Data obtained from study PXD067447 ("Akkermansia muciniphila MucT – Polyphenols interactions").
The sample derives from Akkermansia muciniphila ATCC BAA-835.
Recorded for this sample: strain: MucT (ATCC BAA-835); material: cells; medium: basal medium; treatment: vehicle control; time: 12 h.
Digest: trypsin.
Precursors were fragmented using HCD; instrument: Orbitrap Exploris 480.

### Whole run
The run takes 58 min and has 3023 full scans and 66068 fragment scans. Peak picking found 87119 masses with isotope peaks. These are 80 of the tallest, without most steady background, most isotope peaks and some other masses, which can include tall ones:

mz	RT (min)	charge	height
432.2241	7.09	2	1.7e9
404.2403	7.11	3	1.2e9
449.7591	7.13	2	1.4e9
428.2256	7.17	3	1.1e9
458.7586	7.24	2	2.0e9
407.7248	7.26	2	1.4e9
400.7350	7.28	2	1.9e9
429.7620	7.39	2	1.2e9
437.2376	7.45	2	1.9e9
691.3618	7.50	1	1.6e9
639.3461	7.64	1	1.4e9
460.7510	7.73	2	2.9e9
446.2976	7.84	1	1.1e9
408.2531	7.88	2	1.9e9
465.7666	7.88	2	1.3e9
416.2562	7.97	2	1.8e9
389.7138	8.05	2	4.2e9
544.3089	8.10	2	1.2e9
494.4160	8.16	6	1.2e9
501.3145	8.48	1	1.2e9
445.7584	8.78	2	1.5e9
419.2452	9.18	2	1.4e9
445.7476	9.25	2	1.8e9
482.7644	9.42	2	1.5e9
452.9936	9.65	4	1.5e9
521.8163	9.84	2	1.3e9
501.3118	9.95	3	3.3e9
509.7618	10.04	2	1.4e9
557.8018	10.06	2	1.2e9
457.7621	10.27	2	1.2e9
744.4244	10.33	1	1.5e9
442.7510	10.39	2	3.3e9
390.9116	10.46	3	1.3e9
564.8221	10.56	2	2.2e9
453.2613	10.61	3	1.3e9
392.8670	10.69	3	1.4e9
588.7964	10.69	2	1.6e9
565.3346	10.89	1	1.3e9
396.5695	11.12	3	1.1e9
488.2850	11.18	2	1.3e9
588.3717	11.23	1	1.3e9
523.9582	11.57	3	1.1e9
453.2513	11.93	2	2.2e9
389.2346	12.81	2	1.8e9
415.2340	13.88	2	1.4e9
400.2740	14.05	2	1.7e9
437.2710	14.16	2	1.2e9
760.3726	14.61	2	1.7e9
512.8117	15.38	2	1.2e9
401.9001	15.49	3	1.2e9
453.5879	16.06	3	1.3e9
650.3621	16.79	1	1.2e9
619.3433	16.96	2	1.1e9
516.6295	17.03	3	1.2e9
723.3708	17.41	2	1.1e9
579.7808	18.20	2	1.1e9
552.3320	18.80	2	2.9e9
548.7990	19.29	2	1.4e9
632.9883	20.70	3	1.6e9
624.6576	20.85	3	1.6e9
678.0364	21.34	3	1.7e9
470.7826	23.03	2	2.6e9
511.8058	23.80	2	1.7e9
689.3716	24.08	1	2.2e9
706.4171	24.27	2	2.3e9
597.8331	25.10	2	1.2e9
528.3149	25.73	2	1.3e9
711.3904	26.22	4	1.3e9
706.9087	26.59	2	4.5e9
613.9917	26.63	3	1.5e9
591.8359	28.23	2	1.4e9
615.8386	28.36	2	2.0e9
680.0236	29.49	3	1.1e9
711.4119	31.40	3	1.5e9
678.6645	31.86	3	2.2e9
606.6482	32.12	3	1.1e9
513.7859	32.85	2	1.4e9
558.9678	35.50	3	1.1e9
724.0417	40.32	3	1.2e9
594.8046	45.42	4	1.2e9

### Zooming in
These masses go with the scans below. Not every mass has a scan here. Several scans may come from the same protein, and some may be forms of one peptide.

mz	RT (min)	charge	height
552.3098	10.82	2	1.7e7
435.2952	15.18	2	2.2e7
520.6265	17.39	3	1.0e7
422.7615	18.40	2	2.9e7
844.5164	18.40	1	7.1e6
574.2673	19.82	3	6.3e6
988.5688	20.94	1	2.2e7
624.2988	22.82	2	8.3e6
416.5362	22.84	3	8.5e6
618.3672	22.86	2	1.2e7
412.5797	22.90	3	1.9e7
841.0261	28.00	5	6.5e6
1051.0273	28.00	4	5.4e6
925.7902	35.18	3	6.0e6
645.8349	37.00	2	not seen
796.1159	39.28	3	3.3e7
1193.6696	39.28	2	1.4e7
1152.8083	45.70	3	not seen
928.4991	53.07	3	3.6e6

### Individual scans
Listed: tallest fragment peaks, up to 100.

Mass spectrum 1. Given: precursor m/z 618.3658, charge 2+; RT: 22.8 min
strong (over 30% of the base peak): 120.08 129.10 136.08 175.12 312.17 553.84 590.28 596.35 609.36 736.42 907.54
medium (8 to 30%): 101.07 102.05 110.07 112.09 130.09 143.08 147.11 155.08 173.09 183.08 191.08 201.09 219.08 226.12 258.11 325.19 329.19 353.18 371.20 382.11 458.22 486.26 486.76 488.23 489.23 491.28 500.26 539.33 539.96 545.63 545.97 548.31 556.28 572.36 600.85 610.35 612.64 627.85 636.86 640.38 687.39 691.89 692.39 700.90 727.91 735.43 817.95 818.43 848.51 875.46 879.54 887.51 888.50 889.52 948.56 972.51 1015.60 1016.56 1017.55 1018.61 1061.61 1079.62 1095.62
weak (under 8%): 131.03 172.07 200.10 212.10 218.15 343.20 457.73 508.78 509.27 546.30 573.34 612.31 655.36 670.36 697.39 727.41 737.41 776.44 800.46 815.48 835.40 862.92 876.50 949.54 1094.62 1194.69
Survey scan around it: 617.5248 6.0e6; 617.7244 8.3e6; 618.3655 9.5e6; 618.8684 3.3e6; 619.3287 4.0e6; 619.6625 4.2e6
Assigned peaks: 102.05 a1, 112.09 immonium R-NH3, 173.09 a2, 175.12 y1, 183.08 b2-H2O, 201.09 b2, 258.11 b3, 312.17 y3-NH3, 329.19 y3, 343.20 a4, 353.18 b4-H2O, 371.20 b4, 539.33 y5, 553.84 y11++, 596.35 y6, 609.36 precursor-H2O++, 640.38 b6, 735.43 y7-NH3, 776.44 b8-H2O, 848.51 y8-NH3, 879.54 a9, 889.52 b9-H2O, 907.54 b9, 1018.61 y10-NH3, 1061.61 b11
Top candidate: EAGLLRGPLPGR
Assignment confidence: 99%
Competing matches: none

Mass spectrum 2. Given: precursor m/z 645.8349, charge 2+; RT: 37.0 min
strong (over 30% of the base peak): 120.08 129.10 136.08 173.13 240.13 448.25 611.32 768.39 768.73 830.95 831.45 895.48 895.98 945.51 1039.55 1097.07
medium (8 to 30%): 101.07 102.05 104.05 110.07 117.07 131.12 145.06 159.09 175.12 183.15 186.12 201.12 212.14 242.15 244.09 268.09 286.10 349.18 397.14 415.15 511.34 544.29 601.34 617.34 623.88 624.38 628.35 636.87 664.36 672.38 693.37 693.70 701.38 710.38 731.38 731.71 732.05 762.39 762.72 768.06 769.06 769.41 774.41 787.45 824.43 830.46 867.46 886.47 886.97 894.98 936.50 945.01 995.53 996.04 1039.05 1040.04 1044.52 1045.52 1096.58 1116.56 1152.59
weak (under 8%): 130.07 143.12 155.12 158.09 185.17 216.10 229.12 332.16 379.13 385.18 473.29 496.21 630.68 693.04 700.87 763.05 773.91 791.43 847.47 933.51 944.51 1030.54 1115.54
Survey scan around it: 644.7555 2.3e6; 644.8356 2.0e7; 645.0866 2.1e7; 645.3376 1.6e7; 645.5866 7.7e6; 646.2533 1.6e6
Assigned peaks: none made
Top candidate: no confident match
Several fragments fit a peptide of similar m/z: GSLQDSTVELFRKAGYNVYVSSR/4 at m/z 644.84, with 145.06 b2, 175.12 y1, 349.18 y3, 448.25 y4, 611.32 y5, 710.38 y6, 824.43 y7, 1044.52 y9, 1115.54 y10

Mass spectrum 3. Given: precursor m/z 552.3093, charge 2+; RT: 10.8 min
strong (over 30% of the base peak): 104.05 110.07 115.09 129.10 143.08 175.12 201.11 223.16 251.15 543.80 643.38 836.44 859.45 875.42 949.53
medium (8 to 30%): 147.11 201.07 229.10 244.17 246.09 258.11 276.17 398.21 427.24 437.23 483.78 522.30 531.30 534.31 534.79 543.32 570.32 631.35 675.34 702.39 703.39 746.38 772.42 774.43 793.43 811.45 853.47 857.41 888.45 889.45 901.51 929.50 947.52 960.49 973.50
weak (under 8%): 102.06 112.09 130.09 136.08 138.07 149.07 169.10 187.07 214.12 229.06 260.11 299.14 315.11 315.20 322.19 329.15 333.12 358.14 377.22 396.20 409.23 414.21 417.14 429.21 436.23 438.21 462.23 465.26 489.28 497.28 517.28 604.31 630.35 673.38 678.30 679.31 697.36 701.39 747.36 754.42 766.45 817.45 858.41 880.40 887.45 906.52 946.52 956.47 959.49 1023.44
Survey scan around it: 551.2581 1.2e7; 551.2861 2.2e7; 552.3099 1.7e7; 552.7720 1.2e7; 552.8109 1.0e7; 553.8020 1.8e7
Assigned peaks: 110.07 immonium H, 112.09 immonium R-NH3, 136.08 immonium Y, 175.12 y1, 223.16 a2, 251.15 b2, 396.20 b3-H2O, 414.21 b3, 427.24 y6++, 465.26 b7++, 483.78 y7++, 517.28 y4-NH3, 534.31 y4, 543.80 precursor-NH3++, 570.32 b4, 673.38 y5-NH3, 836.44 y6-NH3, 853.47 y6, 901.51 a7, 929.50 b7, 949.53 y7-NH3
Top candidate: HLYRPVYR
Assignment confidence: 99%
Competing matches: none
Apparently also in the isolation window: AAADAASVEAPK/2 at m/z 550.78, with 143.08 b2, 147.11 y1, 214.12 b3, 244.17 y2, 315.20 y3, 329.15 b4, 630.35 y6, 701.39 y7, 772.42 y8, 887.45 y9

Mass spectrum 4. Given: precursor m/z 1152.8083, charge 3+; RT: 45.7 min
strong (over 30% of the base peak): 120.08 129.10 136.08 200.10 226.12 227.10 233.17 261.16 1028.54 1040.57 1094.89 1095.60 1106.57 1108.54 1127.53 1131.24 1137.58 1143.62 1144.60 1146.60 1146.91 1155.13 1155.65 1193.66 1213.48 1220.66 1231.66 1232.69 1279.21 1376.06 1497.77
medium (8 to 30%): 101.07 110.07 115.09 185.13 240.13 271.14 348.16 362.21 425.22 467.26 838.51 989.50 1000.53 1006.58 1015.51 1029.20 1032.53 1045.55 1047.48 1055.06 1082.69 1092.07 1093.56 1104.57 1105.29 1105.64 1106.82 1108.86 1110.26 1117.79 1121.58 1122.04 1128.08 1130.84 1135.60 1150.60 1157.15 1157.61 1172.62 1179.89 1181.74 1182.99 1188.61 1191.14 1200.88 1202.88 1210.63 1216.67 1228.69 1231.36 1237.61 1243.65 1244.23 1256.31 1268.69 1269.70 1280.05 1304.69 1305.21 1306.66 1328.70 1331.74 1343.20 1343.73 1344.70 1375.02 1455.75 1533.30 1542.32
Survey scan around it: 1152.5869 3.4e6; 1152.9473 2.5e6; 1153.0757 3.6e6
Assigned peaks: none made
Top candidate: unknown

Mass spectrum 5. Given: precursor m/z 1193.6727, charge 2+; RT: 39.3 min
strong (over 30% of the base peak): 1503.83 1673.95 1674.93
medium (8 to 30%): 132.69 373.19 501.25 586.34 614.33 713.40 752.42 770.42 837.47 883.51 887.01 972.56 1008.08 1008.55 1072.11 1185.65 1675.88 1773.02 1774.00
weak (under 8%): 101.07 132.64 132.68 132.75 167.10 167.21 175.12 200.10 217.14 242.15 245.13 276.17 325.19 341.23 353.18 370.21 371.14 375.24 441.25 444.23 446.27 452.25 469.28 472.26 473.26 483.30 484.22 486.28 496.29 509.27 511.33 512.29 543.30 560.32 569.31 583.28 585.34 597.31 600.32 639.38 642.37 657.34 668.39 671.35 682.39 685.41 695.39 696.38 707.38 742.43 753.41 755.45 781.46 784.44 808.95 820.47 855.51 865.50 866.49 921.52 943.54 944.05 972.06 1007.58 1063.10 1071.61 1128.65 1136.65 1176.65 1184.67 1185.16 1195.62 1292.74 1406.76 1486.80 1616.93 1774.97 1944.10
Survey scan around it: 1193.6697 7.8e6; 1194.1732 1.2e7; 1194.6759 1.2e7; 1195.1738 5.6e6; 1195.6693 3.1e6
Assigned peaks: 101.07 immonium Q, 175.12 y1, 200.10 internal QA, 217.14 a2, 242.15 internal LQ, 245.13 b2, 276.17 y2, 325.19 internal LPN, 370.21 internal LQAG, 373.19 b3, 375.24 y3, 444.23 b4, 446.27 y4, 473.26 a5, 484.22 b5-NH3, 496.29 internal PNVGK, 501.25 b5, 543.30 y5-NH3, 560.32 y5, 586.34 a6, 597.31 b6-NH3, 614.33 b6, 685.41 a7, 695.39 b7-H2O, 696.38 b7-NH3, 707.38 y6, 713.40 b7, 742.43 a8, 752.42 y14++, 753.41 b8-NH3, 770.42 b8, 808.95 y15++, 820.47 y7, 837.47 y16++, 855.51 a9, 865.50 b9-H2O, 866.49 b9-NH3, 883.51 b9, 887.01 y17++, 921.52 y8, 943.54 y18++, 944.05 y18++ M+1, 972.06 y19++, 972.56 y19++ M+1, 1007.58 y20++, 1008.08 y20++ M+1, 1008.55 y9, 1063.10 y21-NH3++, 1071.61 y21++, 1072.11 y21++ M+1, 1136.65 y10, 1176.65 b12-NH3, 1184.67 precursor-H2O++, 1185.16 precursor-NH3++, 1185.65 precursor-NH3++ M+1, 1292.74 y12, 1406.76 y13, 1486.80 y14-NH3, 1503.83 y14, 1616.93 y15, 1673.95 y16, 1773.02 y17
Top candidate: MLQAGIVGLPNVGKSTLFNAVTR
Assignment confidence: 99%
Competing matches: none

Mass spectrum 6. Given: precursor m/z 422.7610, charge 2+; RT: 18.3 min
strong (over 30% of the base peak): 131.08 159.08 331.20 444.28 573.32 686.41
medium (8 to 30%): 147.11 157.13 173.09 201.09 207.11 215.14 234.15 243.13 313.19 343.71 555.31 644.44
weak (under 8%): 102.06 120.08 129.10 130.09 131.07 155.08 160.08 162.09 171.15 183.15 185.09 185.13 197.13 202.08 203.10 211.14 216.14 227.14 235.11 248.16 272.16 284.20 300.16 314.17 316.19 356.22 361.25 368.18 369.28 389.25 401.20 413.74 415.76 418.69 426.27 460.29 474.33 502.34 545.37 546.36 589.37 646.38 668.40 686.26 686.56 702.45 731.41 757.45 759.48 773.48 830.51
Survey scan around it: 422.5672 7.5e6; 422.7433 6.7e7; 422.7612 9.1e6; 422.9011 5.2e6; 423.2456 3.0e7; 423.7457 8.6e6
Assigned peaks: 102.06 immonium E, 129.10 y1-H2O, 130.09 y1-NH3, 147.11 y1, 173.09 a2, 201.09 b2, 248.16 y2, 272.16 a3, 300.16 b3, 361.25 y3, 474.33 y4, 545.37 y5, 644.44 y6, 773.48 y7
Top candidate: AEVALITK
Assignment confidence: 90%
Competing matches: none
Apparently also in the isolation window: SAIELPSK/2 at m/z 422.74, with 159.08 b2, 234.15 y2, 331.20 y3, 401.20 b4, 444.28 y4, 573.32 y5, 686.41 y6, 757.45 y7

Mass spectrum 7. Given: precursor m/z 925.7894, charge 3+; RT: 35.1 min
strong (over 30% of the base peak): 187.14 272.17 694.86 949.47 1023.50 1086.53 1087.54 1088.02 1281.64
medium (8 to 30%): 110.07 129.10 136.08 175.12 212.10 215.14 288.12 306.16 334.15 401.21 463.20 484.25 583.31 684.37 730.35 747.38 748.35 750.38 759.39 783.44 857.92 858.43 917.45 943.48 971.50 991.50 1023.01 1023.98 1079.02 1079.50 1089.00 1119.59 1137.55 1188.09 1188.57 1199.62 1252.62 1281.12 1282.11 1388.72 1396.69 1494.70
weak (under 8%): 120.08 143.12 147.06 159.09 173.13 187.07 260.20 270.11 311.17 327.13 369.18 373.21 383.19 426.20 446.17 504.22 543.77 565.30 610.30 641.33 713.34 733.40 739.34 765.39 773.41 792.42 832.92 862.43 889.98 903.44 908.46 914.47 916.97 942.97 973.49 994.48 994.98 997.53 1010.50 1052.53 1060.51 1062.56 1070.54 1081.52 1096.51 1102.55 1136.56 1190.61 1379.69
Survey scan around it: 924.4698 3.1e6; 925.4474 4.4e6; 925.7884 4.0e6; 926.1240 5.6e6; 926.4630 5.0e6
Assigned peaks: 120.08 immonium F, 136.08 immonium Y, 175.12 y1, 272.17 y2, 311.17 b3-NH3, 327.13 internal DPN, 426.20 internal DPNV, 484.25 y4, 583.31 y5, 641.33 y12++, 684.37 y6, 730.35 b7-NH3, 739.34 b13-NH3++, 747.38 b7, 783.44 y7, 914.47 y8, 971.50 y9, 973.49 b9-H2O, 991.50 b9, 1087.54 y19-H2O++, 1088.02 b20-H2O++, 1096.51 y19++, 1137.55 b21-H2O++, 1252.62 b23++, 1281.64 y12, 1379.69 b12, 1396.69 y13, 1494.70 b13
Top candidate: KAQAANYPFC[Propionamide]TIDPNVGMVTVPDPR
Assignment confidence: 70%
Competing matches: none

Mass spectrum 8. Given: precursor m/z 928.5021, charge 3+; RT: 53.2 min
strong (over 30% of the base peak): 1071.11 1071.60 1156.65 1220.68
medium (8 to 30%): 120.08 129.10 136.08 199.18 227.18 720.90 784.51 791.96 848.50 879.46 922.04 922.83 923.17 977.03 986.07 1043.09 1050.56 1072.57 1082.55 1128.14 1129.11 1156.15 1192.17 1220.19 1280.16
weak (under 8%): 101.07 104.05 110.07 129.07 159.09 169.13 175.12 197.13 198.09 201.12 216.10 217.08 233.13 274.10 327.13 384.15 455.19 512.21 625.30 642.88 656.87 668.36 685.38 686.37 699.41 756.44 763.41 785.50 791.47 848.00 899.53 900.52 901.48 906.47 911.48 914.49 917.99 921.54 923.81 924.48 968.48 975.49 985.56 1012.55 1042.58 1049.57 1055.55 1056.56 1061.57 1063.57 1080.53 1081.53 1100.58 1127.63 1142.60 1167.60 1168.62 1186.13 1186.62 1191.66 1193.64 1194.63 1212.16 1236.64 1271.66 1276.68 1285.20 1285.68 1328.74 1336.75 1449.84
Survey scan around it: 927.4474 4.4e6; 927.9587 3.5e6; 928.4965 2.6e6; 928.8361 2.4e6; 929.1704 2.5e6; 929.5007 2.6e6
Assigned peaks: 101.07 a2, 120.08 immonium F, 129.07 b2, 175.12 y1, 198.09 b3-H2O, 216.10 b3, 274.10 internal SEG, 327.13 b4-H2O, 384.15 b5-H2O, 455.19 b6-H2O, 512.21 b7-H2O, 625.30 b8-H2O, 784.51 y7, 791.47 y14++, 848.00 y15++, 848.50 y15++ M+1, 899.53 y8, 921.54 y16++, 922.83 precursor-NH3+++, 985.56 y17++, 986.07 y17++ M+1, 1042.58 y18++, 1071.11 y19++, 1127.63 y10, 1156.15 y21++, 1191.66 y22++, 1220.19 y23++
Top candidate: GASEGAGLGNQFLANIREVDAIVQVVR
Assignment confidence: 99%
Competing matches: none

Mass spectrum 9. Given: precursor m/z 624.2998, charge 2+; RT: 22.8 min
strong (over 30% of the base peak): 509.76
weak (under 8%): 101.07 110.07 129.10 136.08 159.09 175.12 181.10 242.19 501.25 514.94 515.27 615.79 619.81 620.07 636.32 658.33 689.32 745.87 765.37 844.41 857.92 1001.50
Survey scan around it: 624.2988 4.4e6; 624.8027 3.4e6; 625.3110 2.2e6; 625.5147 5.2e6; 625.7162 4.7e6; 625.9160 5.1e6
Assigned peaks: 101.07 immonium Q, 159.09 immonium W, 175.12 y1, 501.25 y7-NH3++, 509.76 y7++, 615.79 precursor-NH3++, 636.32 y4, 658.33 internal PREQF, 765.37 y5, 844.41 internal PREQFW, 1001.50 y7-NH3
Top candidate: NDPREQFWR
Assignment confidence: 99%
Competing matches: none

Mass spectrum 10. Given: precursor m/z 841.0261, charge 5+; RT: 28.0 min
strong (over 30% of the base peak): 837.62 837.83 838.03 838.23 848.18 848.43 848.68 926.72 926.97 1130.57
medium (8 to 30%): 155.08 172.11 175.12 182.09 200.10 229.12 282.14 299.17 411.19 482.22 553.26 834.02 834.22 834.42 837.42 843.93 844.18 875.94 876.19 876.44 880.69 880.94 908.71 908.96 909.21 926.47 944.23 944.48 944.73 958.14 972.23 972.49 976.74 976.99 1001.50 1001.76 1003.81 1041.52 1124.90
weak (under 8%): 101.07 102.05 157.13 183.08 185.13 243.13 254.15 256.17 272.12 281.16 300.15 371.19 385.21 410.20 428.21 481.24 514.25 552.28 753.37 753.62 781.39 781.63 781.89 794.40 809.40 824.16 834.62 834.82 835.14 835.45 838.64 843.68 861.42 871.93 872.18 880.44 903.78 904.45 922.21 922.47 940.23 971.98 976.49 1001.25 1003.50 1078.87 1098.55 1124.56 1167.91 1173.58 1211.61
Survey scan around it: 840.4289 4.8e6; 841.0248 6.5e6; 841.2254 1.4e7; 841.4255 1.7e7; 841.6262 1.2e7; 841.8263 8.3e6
Assigned peaks: 101.07 a1, 102.05 immonium E, 172.11 a2, 175.12 y1, 182.09 b2-H2O, 183.08 b2-NH3, 200.10 b2, 256.17 internal AAL, 272.12 internal EAA, 281.16 b3-H2O, 282.14 b3-NH3, 299.17 b3, 300.15 internal AVE, 371.19 internal AVEA, 385.21 internal EAAL, 410.20 b4-H2O, 411.19 b4-NH3, 428.21 b4, 481.24 b5-H2O, 482.22 b5-NH3, 552.28 b6-H2O, 553.26 b6-NH3, 781.39 y31^5, 794.40 b8-H2O, 809.40 y6, 837.42 precursor-H2O^5, 837.62 precursor-NH3^5, 837.83 precursor-NH3^5 M+1, 838.03 precursor-NH3^5 M+2, 838.23 precursor-NH3^5 M+3, 903.78 y20+++, 958.14 y21+++, 1003.81 y22+++, 1041.52 y23+++, 1130.57 y26+++, 1173.58 y27+++
Top candidate: QAVEAALEPGILHYQGVHKPWRYNWRYEGERYER
Assignment confidence: 90%
Competing matches: none

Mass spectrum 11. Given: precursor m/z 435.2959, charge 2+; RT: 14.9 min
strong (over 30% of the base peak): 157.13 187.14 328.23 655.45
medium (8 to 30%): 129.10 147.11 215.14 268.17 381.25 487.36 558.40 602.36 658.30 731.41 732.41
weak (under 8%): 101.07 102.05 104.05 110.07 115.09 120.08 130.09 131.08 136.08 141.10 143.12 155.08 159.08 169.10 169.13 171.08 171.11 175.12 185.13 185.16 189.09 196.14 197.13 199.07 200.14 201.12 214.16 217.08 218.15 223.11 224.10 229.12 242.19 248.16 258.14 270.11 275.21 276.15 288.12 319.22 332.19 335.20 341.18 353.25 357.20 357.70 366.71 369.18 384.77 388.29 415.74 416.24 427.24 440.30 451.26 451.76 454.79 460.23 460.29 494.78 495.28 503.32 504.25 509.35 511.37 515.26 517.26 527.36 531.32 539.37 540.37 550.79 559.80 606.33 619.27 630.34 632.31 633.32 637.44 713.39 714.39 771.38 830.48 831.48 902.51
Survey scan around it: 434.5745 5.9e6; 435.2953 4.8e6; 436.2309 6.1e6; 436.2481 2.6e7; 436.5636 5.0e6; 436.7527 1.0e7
Assigned peaks: 129.10 y1-H2O, 130.09 y1-NH3, 141.10 internal PA-CO, 143.12 internal AV-CO, 147.11 y1, 169.10 internal PA, 171.11 internal AV, 187.14 a2, 197.13 b2-H2O, 215.14 b2, 242.19 internal LK, 268.17 internal PAV, 275.21 y2, 328.23 y6++, 381.25 internal LPAV, 384.77 y7++, 388.29 y3, 487.36 y4, 509.35 internal PAVLK, 558.40 y5, 655.45 y6
Top candidate: TLPAVLKK
Assignment confidence: 99%
Competing matches: none
Apparently also in the isolation window: AIESAVEAAKNAK/3 at m/z 434.57, with 185.13 b2, 218.15 y2, 332.19 y3, 531.32 y5, 602.36 y6, 731.41 y7, 830.48 y8

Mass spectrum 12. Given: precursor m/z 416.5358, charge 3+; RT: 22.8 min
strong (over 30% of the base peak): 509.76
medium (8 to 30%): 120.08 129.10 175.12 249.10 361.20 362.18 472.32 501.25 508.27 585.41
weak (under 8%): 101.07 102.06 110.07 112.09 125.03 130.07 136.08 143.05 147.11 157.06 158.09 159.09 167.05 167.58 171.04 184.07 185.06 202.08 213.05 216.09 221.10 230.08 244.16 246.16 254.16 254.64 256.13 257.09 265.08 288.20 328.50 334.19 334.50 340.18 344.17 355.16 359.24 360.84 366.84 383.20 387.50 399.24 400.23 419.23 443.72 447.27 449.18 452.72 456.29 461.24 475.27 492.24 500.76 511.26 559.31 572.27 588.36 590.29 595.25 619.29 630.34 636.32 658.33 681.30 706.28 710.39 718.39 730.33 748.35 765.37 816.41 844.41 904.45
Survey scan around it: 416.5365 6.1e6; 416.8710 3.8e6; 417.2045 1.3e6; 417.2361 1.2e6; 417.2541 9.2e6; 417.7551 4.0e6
The same neutral mass as scan 9, in a different charge state and at about the same time. Shared peaks include that scan's y1, y4, y5 and y7++.
Assigned peaks: 101.07 immonium Q, 102.06 immonium E, 112.09 immonium R-NH3, 120.08 immonium F, 158.09 y1-NH3, 159.09 immonium W, 175.12 y1, 202.08 a2, 213.05 b2-NH3, 230.08 b2, 254.16 internal PR, 254.64 y3++, 340.18 y7+++, 344.17 y2-NH3, 361.20 y2, 383.20 internal PRE, 452.72 y6-NH3++, 461.24 y6++, 500.76 y7-H2O++, 501.25 y7-NH3++, 508.27 y3, 509.76 y7++, 511.26 internal PREQ, 595.25 b5-NH3, 619.29 y4-NH3, 636.32 y4, 658.33 internal PREQF, 765.37 y5, 844.41 internal PREQFW, 904.45 y6-NH3
Top candidate: NDPREQFWR
Assignment confidence: 99%
Competing matches: none

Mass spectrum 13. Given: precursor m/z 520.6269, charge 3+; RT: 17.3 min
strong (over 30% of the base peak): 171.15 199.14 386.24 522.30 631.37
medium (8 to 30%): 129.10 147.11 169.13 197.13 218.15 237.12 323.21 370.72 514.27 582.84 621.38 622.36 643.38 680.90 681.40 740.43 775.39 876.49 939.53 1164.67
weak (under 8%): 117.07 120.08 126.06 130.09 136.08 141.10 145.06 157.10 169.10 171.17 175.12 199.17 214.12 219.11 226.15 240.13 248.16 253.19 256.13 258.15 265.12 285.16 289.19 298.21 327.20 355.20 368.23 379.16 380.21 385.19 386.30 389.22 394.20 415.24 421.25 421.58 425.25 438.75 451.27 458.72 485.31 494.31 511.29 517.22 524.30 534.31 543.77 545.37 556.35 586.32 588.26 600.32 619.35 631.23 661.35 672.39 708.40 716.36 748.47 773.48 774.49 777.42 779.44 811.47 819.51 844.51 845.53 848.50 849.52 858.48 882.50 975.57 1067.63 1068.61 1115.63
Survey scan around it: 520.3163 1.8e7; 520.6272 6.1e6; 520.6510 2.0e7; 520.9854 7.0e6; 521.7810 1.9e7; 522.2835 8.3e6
Against scan 6, this peptide measures about 715.35 Da heavier. The peaks in common include that scan's y1, y2, y5 and y7.
Assigned peaks: 117.07 a2, 129.10 y1-H2O, 130.09 y1-NH3, 145.06 b2, 147.11 y1, 248.16 y2, 385.19 b8-H2O++, 394.20 b8++, 458.72 b9++, 517.22 b5, 543.77 b11++, 545.37 y5, 588.26 b6, 600.32 b12++, 708.40 y13++, 716.36 b7, 773.48 y7, 844.51 y8
Top candidate: SGDKEAKAEVALITK
Assignment confidence: 90%
Competing matches: none
Apparently also in the isolation window: VVVPPKGAAPSAVPAAK/3 at m/z 520.32, with 199.14 b2, 218.15 y2, 289.19 y3, 298.21 b3, 386.24 y4, 485.31 y5, 556.35 y6, 643.38 y7, 740.43 y8, 748.47 b8, 811.47 y9, 819.51 b9, 882.50 y10, 939.53 y11, 1164.67 y13

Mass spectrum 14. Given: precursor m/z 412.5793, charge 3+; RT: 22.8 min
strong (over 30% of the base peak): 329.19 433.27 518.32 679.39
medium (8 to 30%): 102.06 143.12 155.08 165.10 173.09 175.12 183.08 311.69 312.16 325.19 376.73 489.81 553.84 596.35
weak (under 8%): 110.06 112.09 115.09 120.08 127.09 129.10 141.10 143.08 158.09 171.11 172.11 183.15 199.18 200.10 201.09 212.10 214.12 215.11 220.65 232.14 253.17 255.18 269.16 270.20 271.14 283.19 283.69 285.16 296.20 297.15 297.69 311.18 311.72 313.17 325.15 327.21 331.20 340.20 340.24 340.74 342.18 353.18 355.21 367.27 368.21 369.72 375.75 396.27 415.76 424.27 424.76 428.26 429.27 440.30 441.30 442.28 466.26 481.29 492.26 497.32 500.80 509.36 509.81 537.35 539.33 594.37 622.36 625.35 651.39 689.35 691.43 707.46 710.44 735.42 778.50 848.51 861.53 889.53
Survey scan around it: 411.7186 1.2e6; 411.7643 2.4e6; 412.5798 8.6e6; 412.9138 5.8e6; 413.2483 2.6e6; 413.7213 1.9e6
The same neutral mass as scan 1, at another charge and at about the same time. Shared peaks include that scan's b2, y1, y3, y5, y6 and y11++.
Assigned peaks: 102.06 a1, 112.09 immonium R-NH3, 127.09 internal GP-CO, 143.12 internal GL-CO, 155.08 internal GP, 158.09 y1-NH3, 165.10 y3++, 171.11 internal GL, 173.09 a2, 175.12 y1, 183.08 b2-H2O, 201.09 b2, 215.11 y2-NH3, 232.14 y2, 311.18 y3-H2O, 311.69 b6-H2O++, 312.16 y3-NH3, 327.21 internal LRG, 329.19 y3, 340.20 b7-H2O++, 353.18 b4-H2O, 376.73 y7++, 424.27 y4-H2O, 424.76 y8-NH3++, 433.27 y8++, 440.30 internal GLLR, 442.28 y4, 466.26 b5-H2O, 489.81 y9++, 509.81 y10-NH3++, 518.32 y10++, 539.33 y5, 553.84 y11++, 596.35 y6, 622.36 b6-H2O, 679.39 b7-H2O, 735.42 y7-NH3, 848.51 y8-NH3, 889.53 b9-H2O
Top candidate: EAGLLRGPLPGR
Assignment confidence: 99%
Competing matches: none

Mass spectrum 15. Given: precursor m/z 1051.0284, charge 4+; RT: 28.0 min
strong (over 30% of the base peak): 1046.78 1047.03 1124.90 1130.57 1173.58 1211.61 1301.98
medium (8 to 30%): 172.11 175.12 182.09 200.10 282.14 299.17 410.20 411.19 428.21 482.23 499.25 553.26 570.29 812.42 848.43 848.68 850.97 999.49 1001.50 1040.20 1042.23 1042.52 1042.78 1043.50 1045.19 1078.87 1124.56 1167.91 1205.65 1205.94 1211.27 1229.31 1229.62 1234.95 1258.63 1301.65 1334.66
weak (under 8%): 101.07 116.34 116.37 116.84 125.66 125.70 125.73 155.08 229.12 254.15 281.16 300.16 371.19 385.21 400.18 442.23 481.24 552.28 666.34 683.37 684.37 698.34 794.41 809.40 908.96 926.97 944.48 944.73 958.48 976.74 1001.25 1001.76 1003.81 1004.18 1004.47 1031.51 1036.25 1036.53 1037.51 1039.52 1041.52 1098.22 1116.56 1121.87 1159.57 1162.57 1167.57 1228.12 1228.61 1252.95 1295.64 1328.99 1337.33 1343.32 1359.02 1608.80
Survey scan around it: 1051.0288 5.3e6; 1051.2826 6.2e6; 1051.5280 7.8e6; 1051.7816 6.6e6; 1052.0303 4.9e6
Same neutral mass as scan 10, at another charge and at about the same time. Shared peaks include scan 10's b3, b4, y1, y6, y22+++, y23+++, y26+++ and y27+++.
Assigned peaks: 101.07 a1, 155.08 internal PG, 172.11 a2, 175.12 y1, 182.09 b2-H2O, 200.10 b2, 229.12 internal VE, 281.16 b3-H2O, 282.14 b3-NH3, 299.17 b3, 300.16 internal AVE, 371.19 internal AVEA, 385.21 internal EAAL, 410.20 b4-H2O, 411.19 b4-NH3, 428.21 b4, 481.24 b5-H2O, 482.23 b5-NH3, 499.25 b5, 552.28 b6-H2O, 553.26 b6-NH3, 570.29 b6, 666.34 b7-NH3, 683.37 b7, 794.41 b8-H2O, 809.40 y6, 812.42 b8, 1001.25 y32++++, 1001.50 y32++++ M+1, 1001.76 y32++++ M+2, 1003.81 y22+++, 1041.52 y23+++, 1046.78 precursor-NH3++++, 1047.03 precursor-NH3++++ M+1, 1098.22 y25+++, 1130.57 y26+++, 1173.58 y27+++, 1211.27 y28+++, 1211.61 y28+++ M+1, 1234.95 y29+++, 1258.63 y30+++, 1301.65 y31+++, 1301.98 y31+++ M+1, 1334.66 y32+++
Top candidate: QAVEAALEPGILHYQGVHKPWRYNWRYEGERYER
Assignment confidence: 90%
Competing matches: none

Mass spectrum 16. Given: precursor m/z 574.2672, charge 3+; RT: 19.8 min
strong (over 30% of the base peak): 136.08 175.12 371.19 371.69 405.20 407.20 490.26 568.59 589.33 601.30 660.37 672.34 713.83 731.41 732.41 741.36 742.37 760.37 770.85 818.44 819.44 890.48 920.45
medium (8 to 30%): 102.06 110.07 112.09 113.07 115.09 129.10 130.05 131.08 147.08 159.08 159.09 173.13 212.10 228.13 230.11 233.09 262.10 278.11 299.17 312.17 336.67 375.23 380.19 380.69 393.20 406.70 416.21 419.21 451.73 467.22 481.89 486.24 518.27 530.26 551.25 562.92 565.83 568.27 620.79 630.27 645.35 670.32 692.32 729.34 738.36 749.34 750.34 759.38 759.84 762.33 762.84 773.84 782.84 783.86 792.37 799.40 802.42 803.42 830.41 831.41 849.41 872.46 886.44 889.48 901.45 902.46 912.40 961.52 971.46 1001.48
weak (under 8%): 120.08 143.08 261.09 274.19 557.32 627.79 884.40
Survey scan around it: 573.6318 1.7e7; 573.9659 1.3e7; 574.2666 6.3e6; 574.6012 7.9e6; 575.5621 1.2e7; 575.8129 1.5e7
Assigned peaks: 102.06 immonium E, 112.09 immonium R-NH3, 136.08 immonium Y, 159.09 immonium W, 175.12 y1, 261.09 b2-NH3, 278.11 b2, 312.17 y4++, 405.20 y6++, 467.22 y3, 551.25 y8++, 568.59 precursor-NH3+++, 620.79 y9-NH3++, 627.79 b9++, 713.83 y10-NH3++, 770.85 y11-NH3++, 773.84 b11++, 792.37 y6-NH3, 884.40 a6, 912.40 b6
Top candidate: YNWRYEGERYER
Assignment confidence: 99%
Competing matches: none
Apparently also in the isolation window: ARGASSAASAASAAVDTVR/3 at m/z 573.63, with 274.19 y2, 375.23 y3, 490.26 y4, 589.33 y5, 601.30 b7, 660.37 y6, 672.34 b8, 731.41 y7, 759.38 b9, 818.44 y8, 830.41 b10, 889.48 y9, 901.45 b11

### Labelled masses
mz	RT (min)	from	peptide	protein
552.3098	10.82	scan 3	HLYRPVYR	Glycosyl transferase family 8 (B2UQ54)
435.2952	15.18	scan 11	TLPAVLKK	Glycosyl transferase family 8 (B2UQ54)
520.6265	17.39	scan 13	SGDKEAKAEVALITK	ychF
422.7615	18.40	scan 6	AEVALITK	ychF
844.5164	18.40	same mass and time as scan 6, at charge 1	AEVALITK	ychF
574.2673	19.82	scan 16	YNWRYEGERYER	Glycosyl transferase family 8 (B2UQ54)
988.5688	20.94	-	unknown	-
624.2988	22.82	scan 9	NDPREQFWR	Glycosyl transferase family 8 (B2UQ54)
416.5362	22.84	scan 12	NDPREQFWR	Glycosyl transferase family 8 (B2UQ54)
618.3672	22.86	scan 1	EAGLLRGPLPGR	Glycosyl transferase family 8 (B2UQ54)
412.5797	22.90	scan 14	EAGLLRGPLPGR	Glycosyl transferase family 8 (B2UQ54)
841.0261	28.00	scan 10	QAVEAALEPGILHYQGVHKPWRYNWRYEGERYER	Glycosyl transferase family 8 (B2UQ54)
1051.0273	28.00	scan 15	QAVEAALEPGILHYQGVHKPWRYNWRYEGERYER	Glycosyl transferase family 8 (B2UQ54)
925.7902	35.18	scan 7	KAQAANYPFC[Propionamide]TIDPNVGMVTVPDPR (uncertain)	ychF, if the peptide is right
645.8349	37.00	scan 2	unknown	-
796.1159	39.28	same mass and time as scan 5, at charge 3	MLQAGIVGLPNVGKSTLFNAVTR	ychF
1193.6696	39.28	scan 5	MLQAGIVGLPNVGKSTLFNAVTR	ychF
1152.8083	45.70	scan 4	unknown	-
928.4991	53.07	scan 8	GASEGAGLGNQFLANIREVDAIVQVVR	ychF

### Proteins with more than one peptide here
- Scans 1, 3, 9, 10, 11, 12, 14, 15 and 16: 6 peptides of Glycosyl transferase family 8 (Amuc_0753, B2UQ54). These scans cover residues 232-240, 246-279 and 283-310 of its 328 residues.
- Scans 5, 6, 8 and 13: 4 peptides of Ribosome-binding ATPase YchF (ychF, B2UNH1). These scans cover residues 1-23, 79-105 and 153-167 of its 373 residues. Scan 7 may belong here too.